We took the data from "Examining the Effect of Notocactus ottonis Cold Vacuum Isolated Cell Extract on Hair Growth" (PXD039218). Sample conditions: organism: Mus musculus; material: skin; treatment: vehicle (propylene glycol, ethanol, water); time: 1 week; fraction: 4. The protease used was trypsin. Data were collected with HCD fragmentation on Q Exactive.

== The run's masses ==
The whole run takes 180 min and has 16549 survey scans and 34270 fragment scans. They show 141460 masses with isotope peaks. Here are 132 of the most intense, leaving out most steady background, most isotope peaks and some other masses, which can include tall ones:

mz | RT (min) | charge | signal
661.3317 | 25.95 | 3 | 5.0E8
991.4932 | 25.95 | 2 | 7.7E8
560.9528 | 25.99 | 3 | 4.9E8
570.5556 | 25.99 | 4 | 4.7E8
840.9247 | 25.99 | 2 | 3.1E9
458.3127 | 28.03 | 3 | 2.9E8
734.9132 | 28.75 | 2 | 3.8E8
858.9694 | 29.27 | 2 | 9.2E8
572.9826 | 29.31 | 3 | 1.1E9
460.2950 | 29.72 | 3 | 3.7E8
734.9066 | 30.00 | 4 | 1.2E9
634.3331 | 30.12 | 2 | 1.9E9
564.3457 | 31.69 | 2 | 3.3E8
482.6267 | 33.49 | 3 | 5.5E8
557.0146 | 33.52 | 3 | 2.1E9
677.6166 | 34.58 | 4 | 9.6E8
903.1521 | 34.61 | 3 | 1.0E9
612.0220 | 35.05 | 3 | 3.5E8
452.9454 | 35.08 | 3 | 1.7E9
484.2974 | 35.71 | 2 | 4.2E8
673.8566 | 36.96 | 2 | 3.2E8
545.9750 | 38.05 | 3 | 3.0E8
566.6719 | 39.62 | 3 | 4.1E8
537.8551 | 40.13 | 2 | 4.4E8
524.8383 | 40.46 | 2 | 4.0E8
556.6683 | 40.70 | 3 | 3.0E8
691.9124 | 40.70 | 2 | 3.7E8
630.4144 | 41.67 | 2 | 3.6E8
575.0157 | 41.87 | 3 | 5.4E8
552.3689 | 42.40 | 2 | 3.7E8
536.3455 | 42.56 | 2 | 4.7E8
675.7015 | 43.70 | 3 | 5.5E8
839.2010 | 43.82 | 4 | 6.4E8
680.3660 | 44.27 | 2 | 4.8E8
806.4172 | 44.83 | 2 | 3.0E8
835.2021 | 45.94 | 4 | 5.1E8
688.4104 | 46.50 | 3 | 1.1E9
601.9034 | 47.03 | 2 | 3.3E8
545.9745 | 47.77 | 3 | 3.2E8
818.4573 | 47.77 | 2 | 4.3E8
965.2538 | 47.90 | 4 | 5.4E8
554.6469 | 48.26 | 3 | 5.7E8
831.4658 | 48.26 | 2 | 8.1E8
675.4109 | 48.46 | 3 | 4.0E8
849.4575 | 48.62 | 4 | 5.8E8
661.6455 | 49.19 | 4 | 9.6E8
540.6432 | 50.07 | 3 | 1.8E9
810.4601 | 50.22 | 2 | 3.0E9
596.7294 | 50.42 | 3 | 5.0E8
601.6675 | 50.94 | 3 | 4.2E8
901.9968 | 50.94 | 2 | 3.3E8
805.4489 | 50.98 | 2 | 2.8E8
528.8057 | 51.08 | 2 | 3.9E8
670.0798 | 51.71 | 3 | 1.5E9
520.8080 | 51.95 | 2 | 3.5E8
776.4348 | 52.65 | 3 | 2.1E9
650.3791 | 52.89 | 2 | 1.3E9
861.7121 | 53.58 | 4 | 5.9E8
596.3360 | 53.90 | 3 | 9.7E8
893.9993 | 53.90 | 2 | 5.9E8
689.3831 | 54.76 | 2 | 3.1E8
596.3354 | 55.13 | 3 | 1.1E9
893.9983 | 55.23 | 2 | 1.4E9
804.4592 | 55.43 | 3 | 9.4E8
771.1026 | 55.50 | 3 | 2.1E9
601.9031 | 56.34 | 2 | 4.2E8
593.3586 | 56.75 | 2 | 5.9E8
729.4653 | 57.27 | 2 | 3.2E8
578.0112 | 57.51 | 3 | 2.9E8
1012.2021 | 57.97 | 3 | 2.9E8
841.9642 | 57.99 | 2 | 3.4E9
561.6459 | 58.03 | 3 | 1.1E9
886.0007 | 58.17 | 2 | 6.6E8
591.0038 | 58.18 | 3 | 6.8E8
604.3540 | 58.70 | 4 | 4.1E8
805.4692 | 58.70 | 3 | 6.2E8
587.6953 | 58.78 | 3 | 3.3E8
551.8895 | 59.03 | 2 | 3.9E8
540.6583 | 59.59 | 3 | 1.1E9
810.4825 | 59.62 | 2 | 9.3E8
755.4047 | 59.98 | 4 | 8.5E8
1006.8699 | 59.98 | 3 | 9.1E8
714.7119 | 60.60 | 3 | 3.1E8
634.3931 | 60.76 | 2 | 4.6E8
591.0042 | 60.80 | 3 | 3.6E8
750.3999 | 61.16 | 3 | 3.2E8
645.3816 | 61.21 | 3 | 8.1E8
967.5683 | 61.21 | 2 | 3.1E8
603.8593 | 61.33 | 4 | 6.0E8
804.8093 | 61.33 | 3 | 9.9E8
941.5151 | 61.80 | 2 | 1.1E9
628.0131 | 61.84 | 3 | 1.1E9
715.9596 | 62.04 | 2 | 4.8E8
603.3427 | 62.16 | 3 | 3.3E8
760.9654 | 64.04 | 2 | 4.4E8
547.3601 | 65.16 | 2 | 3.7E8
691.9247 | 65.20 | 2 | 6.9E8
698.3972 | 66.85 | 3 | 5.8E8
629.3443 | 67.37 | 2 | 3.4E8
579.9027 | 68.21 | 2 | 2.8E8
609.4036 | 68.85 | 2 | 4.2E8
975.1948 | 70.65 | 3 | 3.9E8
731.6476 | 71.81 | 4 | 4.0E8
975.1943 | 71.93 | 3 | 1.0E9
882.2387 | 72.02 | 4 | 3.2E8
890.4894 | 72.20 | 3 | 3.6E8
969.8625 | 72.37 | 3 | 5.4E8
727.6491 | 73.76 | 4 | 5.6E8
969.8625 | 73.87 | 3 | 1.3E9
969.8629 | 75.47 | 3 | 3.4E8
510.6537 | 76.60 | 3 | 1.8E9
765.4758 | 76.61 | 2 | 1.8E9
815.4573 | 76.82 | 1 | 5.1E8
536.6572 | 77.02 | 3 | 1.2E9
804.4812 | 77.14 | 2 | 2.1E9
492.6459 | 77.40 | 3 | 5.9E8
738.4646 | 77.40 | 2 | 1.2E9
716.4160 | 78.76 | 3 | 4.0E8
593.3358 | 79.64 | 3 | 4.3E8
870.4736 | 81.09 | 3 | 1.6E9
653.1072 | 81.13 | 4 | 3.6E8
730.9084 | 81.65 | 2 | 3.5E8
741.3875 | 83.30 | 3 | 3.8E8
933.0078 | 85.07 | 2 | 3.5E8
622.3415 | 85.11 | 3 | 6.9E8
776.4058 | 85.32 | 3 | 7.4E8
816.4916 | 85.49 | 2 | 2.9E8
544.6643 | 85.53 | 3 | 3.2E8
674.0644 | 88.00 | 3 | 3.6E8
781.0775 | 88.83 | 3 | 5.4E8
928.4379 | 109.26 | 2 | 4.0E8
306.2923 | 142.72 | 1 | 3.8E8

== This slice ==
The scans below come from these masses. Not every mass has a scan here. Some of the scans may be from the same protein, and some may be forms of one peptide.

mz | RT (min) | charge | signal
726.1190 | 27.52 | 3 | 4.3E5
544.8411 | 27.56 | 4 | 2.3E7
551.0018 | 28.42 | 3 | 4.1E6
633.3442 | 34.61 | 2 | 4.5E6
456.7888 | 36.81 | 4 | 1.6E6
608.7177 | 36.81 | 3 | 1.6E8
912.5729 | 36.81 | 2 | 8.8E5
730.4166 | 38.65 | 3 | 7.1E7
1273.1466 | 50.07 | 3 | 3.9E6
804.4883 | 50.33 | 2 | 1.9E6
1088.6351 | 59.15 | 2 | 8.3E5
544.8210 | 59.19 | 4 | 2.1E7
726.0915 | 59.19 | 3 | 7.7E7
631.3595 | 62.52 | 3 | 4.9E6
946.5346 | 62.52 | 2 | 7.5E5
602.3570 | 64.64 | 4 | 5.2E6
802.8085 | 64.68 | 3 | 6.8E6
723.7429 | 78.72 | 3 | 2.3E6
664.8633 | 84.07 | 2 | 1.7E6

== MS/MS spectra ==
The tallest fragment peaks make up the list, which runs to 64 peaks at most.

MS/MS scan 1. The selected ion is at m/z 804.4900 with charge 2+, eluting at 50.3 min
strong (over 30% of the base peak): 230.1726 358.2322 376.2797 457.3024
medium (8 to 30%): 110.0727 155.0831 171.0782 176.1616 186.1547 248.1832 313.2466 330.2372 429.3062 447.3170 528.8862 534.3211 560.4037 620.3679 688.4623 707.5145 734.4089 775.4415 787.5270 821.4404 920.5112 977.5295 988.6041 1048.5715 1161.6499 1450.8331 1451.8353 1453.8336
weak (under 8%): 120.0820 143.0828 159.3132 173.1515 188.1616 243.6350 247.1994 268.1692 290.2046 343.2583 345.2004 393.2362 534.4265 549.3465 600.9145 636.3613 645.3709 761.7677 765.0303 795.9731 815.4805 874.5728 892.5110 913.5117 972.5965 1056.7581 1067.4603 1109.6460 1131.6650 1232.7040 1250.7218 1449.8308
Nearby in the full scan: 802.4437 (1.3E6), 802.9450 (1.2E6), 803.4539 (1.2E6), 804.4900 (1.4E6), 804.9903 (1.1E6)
ID: (tmt)-QVYNSVGALAK(tmt) [99%]
Protein: Myosin-1 (Myh1, Q5SX40, Mus musculus) (or a close relative)
Peak labels:
y1	376.28
y2	447.32
y3	560.40
y5	688.46
y6	787.53
y7	874.57
y8	988.60
y10	1250.72
b1	358.23
b2	457.30
b3	620.37
b4	734.41
b5	821.44
b6	920.51
b7	977.53
b8	1048.57
b9	1161.65
b10	1232.70
a1	330.24
a2	429.31
a6	892.51
precursor-NH3++	795.97
intact tag	230.17

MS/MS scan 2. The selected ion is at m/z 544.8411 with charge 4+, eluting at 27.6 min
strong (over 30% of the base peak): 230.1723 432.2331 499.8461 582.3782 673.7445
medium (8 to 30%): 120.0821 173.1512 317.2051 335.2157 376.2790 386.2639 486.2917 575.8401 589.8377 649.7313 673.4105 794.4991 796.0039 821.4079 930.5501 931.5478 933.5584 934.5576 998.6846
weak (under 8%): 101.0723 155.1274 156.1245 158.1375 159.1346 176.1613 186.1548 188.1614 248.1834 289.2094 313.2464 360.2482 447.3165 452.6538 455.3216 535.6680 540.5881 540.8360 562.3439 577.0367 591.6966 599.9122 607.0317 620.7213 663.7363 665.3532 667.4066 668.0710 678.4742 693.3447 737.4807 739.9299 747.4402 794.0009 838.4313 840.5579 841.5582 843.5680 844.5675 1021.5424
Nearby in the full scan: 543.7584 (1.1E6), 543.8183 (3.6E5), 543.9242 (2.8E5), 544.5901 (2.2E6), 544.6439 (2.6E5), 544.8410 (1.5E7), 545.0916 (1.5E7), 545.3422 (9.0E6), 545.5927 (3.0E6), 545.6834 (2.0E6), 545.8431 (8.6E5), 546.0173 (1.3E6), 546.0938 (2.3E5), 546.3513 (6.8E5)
ID: (tmt)-SN(deam)NFQK(tmt)PK(tmt)PAK(tmt) [95%]
Protein: Myosin-1 (Myh1, Q5SX40, Mus musculus) (or a close relative)
Peak labels:
y1	376.28
y2	447.32
y5	998.68
y5++	499.85
y6++	678.47
y6+++	452.65
y9+++	582.38
y10+++	620.72
b1	317.21
b2	432.23
b4	693.34
b5	821.41
b6++	589.84
a1	289.21
a4	665.35
precursor-NH3++++	540.59
int. NFQK(tmt)	747.44
Q immonium	101.07
F immonium	120.08
intact tag	230.17
precursor-NH3++++ 13C	540.84

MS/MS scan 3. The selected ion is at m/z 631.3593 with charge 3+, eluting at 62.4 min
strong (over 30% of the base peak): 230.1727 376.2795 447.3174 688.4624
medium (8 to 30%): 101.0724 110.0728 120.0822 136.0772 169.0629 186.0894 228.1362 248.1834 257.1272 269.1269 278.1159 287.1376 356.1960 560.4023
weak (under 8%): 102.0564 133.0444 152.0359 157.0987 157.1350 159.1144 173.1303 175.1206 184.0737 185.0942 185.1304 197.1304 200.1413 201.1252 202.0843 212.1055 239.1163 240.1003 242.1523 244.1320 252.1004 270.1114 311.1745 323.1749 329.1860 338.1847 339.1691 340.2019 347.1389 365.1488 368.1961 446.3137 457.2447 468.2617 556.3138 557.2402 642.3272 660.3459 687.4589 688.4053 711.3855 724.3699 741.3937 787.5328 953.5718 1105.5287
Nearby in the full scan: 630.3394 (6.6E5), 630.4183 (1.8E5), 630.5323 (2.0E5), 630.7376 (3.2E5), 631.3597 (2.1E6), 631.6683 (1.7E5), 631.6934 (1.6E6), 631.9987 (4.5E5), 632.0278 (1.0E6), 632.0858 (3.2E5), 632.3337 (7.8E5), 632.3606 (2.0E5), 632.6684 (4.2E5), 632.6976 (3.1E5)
Relative to scan 1, the neutral mass is about 284.09 Da heavier. Shared peaks include that scan's y1, y2, y3, y5 and y6. Shifted by that mass: that scan's b1 to 642.33 (b6 here), b2 to 741.39 (b7 here), b5 to 1105.53 (b10 here).
ID: GQTVQQVYNSVGALAK(tmt) [99%]
Protein: Myosin-1 (Myh1, Q5SX40, Mus musculus) (or a close relative)
Peak labels:
y1	376.28
y2	447.32
y3	560.40
y5	688.46
y6	787.53
b2	186.09
b3	287.14
b6	642.33
b7	741.39
b10	1105.53
b2-NH3	169.06
b3-H2O	269.13
b3-NH3	270.11
b4-H2O	368.20
b7-NH3	724.37
int. VG	157.10
int. AL-CO	157.14
int. TV-CO	173.13
int. NS-H2O	184.07
int. AL	185.13
int. VQ-CO	200.14
int. TV	201.13
int. NS	202.08
int. VQ	228.14
int. GAL	242.15
int. SVG	244.13
int. QQ	257.13
int. YN	278.12
int. QTV-H2O	311.17
int. QTV	329.19
int. YNS-H2O	347.14
int. VQQ	356.20
int. YNS	365.15
int. QTVQ	457.24
Q immonium	101.07
Y immonium	136.08
intact tag	230.17

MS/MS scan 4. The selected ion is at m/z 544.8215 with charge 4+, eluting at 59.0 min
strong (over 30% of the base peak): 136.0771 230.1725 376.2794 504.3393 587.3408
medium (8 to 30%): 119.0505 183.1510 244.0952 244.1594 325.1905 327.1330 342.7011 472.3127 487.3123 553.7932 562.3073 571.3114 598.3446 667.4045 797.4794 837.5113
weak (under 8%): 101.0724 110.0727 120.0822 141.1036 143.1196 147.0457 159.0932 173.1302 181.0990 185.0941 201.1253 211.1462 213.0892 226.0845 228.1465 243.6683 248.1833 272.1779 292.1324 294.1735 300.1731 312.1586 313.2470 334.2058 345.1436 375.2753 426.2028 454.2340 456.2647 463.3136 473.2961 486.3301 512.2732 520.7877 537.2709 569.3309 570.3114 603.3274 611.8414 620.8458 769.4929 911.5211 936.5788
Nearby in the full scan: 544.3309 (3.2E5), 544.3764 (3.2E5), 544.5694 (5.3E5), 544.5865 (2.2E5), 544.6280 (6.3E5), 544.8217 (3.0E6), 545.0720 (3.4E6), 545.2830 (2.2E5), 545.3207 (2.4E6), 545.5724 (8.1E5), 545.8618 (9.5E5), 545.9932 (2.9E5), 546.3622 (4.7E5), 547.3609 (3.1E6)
ID: NK(tmt)DPLNETVVGLYQK(tmt) [99%]
Protein: Myosin-1 (Myh1, Q5SX40, Mus musculus) (or a close relative)
Peak labels:
y1	376.28
y2	504.34
y3	667.40
y3++	334.21
y5	837.51
y6	936.58
b2	472.31
b3	587.34
b3++	294.17
b4++	342.70
b5	797.48
b6	911.52
b6++	456.26
b7++	520.79
b8++	571.31
b9++	620.85
y2-H2O	486.33
y2-NH3	487.31
y2-NH3++	244.16
b2-NH3++	228.15
b3-H2O	569.33
b3-NH3	570.31
b7-NH3++	512.27
b8-H2O++	562.31
b9-H2O++	611.84
int. TV-CO	173.13
int. PL-CO	183.15
int. DP-CO	185.09
int. TV	201.13
int. PL	211.15
int. DP	213.09
int. NE-H2O	226.08
int. NE	244.10
int. YQ	292.13
int. PLN	325.19
int. NET-H2O	327.13
int. NET	345.14
int. PLNE	454.23
int. K(tmt)D	473.30
Q immonium	101.07
Y immonium	136.08
intact tag	230.17

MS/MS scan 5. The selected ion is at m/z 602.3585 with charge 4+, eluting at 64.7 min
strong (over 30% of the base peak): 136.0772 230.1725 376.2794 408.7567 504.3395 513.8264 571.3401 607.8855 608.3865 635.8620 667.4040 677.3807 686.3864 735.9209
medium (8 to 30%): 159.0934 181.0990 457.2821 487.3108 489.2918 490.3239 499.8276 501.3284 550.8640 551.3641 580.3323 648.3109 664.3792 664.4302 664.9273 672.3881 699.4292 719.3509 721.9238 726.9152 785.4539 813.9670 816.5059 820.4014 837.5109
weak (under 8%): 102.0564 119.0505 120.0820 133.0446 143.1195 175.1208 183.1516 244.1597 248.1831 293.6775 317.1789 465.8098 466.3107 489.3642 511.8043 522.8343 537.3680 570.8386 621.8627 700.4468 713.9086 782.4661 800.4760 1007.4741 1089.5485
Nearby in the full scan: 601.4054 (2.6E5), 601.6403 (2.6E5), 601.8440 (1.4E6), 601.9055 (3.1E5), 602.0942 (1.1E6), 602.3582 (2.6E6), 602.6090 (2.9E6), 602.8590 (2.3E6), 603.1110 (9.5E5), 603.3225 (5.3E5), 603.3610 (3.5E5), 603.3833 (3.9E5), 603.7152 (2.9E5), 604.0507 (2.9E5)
Against scan 4, this peptide measures about 230.15 Da heavier. Recurring here: scan 4's y1, y2, y3 and y5. Shifted by that mass, divided by the ion's charge: scan 4's b6++ to 571.34, b7++ to 635.86, b8++ to 686.39, b9++ to 735.92.
ID: (tmt)-NK(tmt)DPLN(deam)ETVVGLYQK(tmt) [98%]
Protein: Myosin-1 (Myh1, Q5SX40, Mus musculus) (or a close relative)
Peak labels:
y1	376.28
y2	504.34
y3	667.40
y5	837.51
b3	816.51
b3++	408.76
b4++	457.28
b5++	513.83
b6++	571.34
b7++	635.86
b8++	686.39
b9++	735.92
b10++	785.45
b11++	813.97
y2-NH3	487.31
y2-NH3++	244.16
b8-H2O++	677.38
b9-H2O++	726.92
E immonium	102.06
Y immonium	136.08
intact tag	230.17

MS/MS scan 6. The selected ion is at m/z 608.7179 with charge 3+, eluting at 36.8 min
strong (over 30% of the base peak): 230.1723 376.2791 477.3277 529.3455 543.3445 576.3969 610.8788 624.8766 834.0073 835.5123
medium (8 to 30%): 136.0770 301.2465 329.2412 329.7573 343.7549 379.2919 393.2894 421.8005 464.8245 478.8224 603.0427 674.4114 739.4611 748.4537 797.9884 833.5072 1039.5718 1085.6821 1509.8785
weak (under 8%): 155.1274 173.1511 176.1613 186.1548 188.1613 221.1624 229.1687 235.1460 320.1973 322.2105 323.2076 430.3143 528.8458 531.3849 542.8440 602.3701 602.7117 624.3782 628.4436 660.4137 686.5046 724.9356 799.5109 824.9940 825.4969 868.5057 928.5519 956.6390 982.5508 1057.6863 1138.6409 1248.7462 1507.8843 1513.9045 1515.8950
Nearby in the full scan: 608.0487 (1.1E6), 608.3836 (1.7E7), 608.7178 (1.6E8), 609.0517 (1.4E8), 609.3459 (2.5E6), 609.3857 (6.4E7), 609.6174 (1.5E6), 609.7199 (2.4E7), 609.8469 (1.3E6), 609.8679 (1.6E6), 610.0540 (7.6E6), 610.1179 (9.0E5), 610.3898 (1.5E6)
ID: (tmt)-VK(tmt)VGNEYVTK(tmt) [99%]
Protein: Myosin-1 (Myh1, Q5SX40, Mus musculus) (or a close relative)
Peak labels:
y1	376.28
y2	477.33
y3	576.40
y4	739.46
y5	868.51
y6	982.55
y7	1039.57
y8	1138.64
y9++	748.45
b1	329.24
b2	686.50
b2++	343.75
b3++	393.29
b4++	421.80
b5	956.64
b5++	478.82
b6	1085.68
b6++	543.34
b7	1248.75
b7++	624.88
b8++	674.41
b9++	724.94
a1	301.25
a6	1057.69
precursor-H2O+++	602.71
precursor-NH3+++	603.04
Y immonium	136.08
intact tag	230.17

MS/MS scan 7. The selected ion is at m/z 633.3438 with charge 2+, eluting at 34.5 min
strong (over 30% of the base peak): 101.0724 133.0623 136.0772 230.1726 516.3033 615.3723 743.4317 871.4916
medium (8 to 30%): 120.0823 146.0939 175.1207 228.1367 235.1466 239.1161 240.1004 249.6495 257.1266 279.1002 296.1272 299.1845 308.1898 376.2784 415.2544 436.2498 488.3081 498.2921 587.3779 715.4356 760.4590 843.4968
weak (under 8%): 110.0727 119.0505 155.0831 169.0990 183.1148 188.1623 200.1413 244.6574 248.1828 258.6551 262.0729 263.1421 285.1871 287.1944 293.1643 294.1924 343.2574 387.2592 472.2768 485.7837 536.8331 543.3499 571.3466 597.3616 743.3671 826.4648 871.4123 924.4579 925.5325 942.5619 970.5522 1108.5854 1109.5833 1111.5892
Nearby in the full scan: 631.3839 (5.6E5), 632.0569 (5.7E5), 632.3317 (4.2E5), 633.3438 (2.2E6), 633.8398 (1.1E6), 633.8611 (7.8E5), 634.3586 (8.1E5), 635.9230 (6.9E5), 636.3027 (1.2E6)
ID: (tmt)-GQTVQQVYN [99%]
Protein: Myosin-1 (Myh1, Q5SX40, Mus musculus) (or a close relative)
Peak labels:
y1	133.06
y2	296.13
b1	287.19
b2	415.25
b3	516.30
b4	615.37
b5	743.43
b6	871.49
b7	970.55
y2-NH3	279.10
b3-H2O	498.29
b4-H2O	597.36
a2	387.26
a3	488.31
a4	587.38
a5	715.44
a6	843.50
a7	942.56
int. VQ-CO	200.14
int. VQ	228.14
int. VY-CO	235.15
int. QQ	257.13
int. VY	263.14
Q immonium	101.07
Y immonium	136.08
intact tag	230.17

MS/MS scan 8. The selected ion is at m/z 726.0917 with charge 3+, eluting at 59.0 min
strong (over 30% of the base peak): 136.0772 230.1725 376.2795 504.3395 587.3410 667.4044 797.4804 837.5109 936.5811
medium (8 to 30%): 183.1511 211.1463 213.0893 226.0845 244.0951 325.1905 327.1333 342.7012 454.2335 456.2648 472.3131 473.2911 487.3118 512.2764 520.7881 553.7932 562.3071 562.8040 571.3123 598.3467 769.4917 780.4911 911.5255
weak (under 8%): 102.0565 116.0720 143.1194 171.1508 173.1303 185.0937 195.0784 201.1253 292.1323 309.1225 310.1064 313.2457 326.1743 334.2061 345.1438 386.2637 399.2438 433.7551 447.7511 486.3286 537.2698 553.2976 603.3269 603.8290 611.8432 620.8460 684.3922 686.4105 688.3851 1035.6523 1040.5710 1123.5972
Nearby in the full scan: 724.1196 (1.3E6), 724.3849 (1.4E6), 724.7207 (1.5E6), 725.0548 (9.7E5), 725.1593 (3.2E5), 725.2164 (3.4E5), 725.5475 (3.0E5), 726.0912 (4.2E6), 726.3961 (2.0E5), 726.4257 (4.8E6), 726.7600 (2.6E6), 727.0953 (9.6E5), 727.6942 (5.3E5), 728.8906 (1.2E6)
The same neutral mass as scan 4, in a different charge state and at about the same time. The peaks in common include that scan's b8++, b9++, y1, y2, y3, y3++, y5 and y6.
ID: NK(tmt)DPLNETVVGLYQK(tmt) [99%]
Protein: Myosin-1 (Myh1, Q5SX40, Mus musculus) (or a close relative)
Peak labels:
y1	376.28
y2	504.34
y3	667.40
y3++	334.21
y4	780.49
y5	837.51
y6	936.58
y7	1035.65
b2	472.31
b3	587.34
b4	684.39
b4++	342.70
b5	797.48
b5++	399.24
b6	911.53
b6++	456.26
b7	1040.57
b7++	520.79
b8++	571.31
b9++	620.85
y2-H2O	486.33
y2-NH3	487.31
b6-NH3++	447.75
b7-NH3++	512.28
b8-H2O	1123.60
b8-H2O++	562.31
b8-NH3++	562.80
b9-H2O++	611.84
int. TV-CO	173.13
int. PL-CO	183.15
int. DP-CO	185.09
int. TV	201.13
int. PL	211.15
int. DP	213.09
int. NE-H2O	226.08
int. NE	244.10
int. YQ	292.13
int. PLN	325.19
int. DPL	326.17
int. NET-H2O	327.13
int. NET	345.14
int. PLNE	454.23
E immonium	102.06
Y immonium	136.08
intact tag	230.17

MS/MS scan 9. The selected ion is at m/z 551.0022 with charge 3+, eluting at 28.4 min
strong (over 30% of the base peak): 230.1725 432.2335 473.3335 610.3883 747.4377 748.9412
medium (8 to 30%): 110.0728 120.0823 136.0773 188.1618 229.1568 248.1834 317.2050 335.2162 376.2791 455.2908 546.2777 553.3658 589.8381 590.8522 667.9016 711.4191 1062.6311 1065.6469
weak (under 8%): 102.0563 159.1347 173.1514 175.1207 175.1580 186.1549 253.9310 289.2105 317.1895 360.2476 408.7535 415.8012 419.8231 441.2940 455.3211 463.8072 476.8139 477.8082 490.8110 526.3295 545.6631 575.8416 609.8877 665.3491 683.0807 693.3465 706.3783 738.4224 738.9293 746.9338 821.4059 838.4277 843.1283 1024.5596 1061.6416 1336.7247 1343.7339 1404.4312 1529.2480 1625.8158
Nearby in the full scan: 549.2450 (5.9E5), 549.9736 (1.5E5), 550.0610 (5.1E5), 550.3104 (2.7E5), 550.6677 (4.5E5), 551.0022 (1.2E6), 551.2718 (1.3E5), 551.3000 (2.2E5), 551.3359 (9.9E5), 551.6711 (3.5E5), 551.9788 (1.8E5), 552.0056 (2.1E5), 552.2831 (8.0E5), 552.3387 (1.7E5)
Against scan 2, this peptide measures about 525.35 Da lighter. Shared peaks include that scan's b1, b2, b4, b5, b6++ and y1. Moved by the same mass, divided by the ion's charge: that scan's y5 to 473.33 (y2 here), y6++ to 415.80 (y3++ here).
ID: (tmt)-SN(deam)NFQK(tmt)PK(tmt) [99%]
Protein: Myosin-1 (Myh1, Q5SX40, Mus musculus) (or a close relative)
Peak labels:
y1	376.28
y2	473.33
y3++	415.80
y5++	553.37
y6++	610.39
y7++	667.90
b1	317.21
b2	432.23
b3	546.28
b4	693.35
b5	821.41
b6++	589.84
y2-H2O	455.32
a1	289.21
a4	665.35
int. NFQK(tmt)	747.44
F immonium	120.08
intact tag	230.17

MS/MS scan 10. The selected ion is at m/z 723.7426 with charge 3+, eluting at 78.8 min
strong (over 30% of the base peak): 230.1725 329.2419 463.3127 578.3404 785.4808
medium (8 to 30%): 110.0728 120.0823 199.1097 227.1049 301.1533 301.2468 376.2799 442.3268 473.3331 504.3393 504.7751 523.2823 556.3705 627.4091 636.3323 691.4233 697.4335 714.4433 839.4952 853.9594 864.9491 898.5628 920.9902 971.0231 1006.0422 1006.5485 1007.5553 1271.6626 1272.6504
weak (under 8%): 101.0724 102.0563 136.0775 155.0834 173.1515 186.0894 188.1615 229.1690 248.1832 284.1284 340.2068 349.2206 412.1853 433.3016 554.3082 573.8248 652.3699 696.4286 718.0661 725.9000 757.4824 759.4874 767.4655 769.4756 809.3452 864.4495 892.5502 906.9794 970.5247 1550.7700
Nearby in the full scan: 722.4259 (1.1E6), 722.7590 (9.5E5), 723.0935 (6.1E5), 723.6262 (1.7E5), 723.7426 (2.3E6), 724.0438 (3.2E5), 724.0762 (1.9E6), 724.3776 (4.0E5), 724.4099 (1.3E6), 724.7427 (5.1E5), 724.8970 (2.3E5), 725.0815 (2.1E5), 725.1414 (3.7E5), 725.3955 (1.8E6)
ID: (tmt)-VLNASAIPEGQFIDSK(tmt) with a sodium ion in place of a proton (+21.982 Da) (unlocalised) [90%]
Protein: Myosin-1 (Myh1, Q5SX40, Mus musculus) (or a close relative)
Peak labels:
y1	376.28
y2	463.31
y3	578.34
y4	691.42
y9	1271.66
y9++	636.33
y14++	864.45
y15++	920.99
b1	329.24
b2	442.33
b3	556.37
b4	627.41
b5	714.44
b6	785.48
b7	898.56
y7-NH3	1006.55
b5-H2O	696.43
b6-H2O	767.47
a1	301.25
a6	757.48
precursor-NH3+++	718.07
int. NA	186.09
Q immonium	101.07
F immonium	120.08
intact tag	230.17
y14++ 13C	864.95
y7-NH3 13C	1007.56

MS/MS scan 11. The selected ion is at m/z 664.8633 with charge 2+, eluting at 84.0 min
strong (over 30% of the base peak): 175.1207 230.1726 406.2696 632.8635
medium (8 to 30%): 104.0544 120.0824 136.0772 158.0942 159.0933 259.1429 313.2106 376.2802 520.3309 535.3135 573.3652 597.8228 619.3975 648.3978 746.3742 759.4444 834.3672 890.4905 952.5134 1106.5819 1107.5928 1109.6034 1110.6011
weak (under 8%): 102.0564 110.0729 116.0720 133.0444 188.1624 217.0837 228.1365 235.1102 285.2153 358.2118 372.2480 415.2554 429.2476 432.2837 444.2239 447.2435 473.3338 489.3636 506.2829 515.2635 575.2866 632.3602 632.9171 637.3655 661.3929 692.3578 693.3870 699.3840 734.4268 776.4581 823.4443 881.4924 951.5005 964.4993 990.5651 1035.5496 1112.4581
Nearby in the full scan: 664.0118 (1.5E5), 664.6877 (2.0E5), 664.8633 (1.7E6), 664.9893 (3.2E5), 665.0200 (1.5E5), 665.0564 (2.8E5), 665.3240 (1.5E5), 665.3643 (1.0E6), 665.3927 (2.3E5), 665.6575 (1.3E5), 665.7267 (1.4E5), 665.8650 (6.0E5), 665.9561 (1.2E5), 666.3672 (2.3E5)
ID: (tmt)-M(ox)FLWMVTR [95%]
Protein: Myosin-1 (Myh1, Q5SX40, Mus musculus) (or a close relative)
Peak labels:
y1	175.12
y4	506.28
y5	692.36
y7	952.51
b3	637.37
b4	823.44
y1-NH3	158.09
y2-NH3	259.14
y3-NH3	358.21
b3-CH4SO	573.37
b4-CH4SO	759.44
b5-CH4SO	890.49
b6-H2O	1035.55
precursor-CH4SO++	632.86
int. FLW	447.24
M immonium	104.05
F immonium	120.08
W immonium	159.09
intact tag	230.17

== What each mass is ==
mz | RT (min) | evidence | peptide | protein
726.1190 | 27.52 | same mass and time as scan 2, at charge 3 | (tmt)-SN(deam)NFQK(tmt)PK(tmt)PAK(tmt) | Myh1 (or a close relative)
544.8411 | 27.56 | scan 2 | (tmt)-SN(deam)NFQK(tmt)PK(tmt)PAK(tmt) | Myh1 (or a close relative)
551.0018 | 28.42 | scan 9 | (tmt)-SN(deam)NFQK(tmt)PK(tmt) | Myh1 (or a close relative)
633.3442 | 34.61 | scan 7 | (tmt)-GQTVQQVYN | Myh1 (or a close relative)
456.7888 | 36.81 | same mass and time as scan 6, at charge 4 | (tmt)-VK(tmt)VGNEYVTK(tmt) | Myh1 (or a close relative)
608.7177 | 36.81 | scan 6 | (tmt)-VK(tmt)VGNEYVTK(tmt) | Myh1 (or a close relative)
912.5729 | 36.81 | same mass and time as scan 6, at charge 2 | (tmt)-VK(tmt)VGNEYVTK(tmt) | Myh1 (or a close relative)
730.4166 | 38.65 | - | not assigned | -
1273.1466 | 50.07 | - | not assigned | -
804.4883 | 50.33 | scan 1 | (tmt)-QVYNSVGALAK(tmt) | Myh1 (or a close relative)
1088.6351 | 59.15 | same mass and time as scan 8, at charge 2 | NK(tmt)DPLNETVVGLYQK(tmt) | Myh1 (or a close relative)
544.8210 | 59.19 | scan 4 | NK(tmt)DPLNETVVGLYQK(tmt) | Myh1 (or a close relative)
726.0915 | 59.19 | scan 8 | NK(tmt)DPLNETVVGLYQK(tmt) | Myh1 (or a close relative)
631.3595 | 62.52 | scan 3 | GQTVQQVYNSVGALAK(tmt) | Myh1 (or a close relative)
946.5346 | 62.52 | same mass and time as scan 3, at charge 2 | GQTVQQVYNSVGALAK(tmt) | Myh1 (or a close relative)
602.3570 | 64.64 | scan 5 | (tmt)-NK(tmt)DPLN(deam)ETVVGLYQK(tmt) | Myh1 (or a close relative)
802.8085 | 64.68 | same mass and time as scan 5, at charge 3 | (tmt)-NK(tmt)DPLN(deam)ETVVGLYQK(tmt) | Myh1 (or a close relative)
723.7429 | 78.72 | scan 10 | (tmt)-VLNASAIPEGQFIDSK(tmt) with a sodium ion in place of a proton (+21.982 Da) (unlocalised) | Myh1 (or a close relative)
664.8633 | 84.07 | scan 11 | (tmt)-M(ox)FLWMVTR | Myh1 (or a close relative)

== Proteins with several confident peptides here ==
- Scans 1, 2, 3, 4, 5, 6, 7, 8, 9, 10 and 11: 9 peptides of Myosin-1 (Myh1, Q5SX40, Mus musculus). These scans cover residues 407-432, 438-445, 563-573, 600-614 and 731-746 of its 1942 residues. Each could also come from a close relative.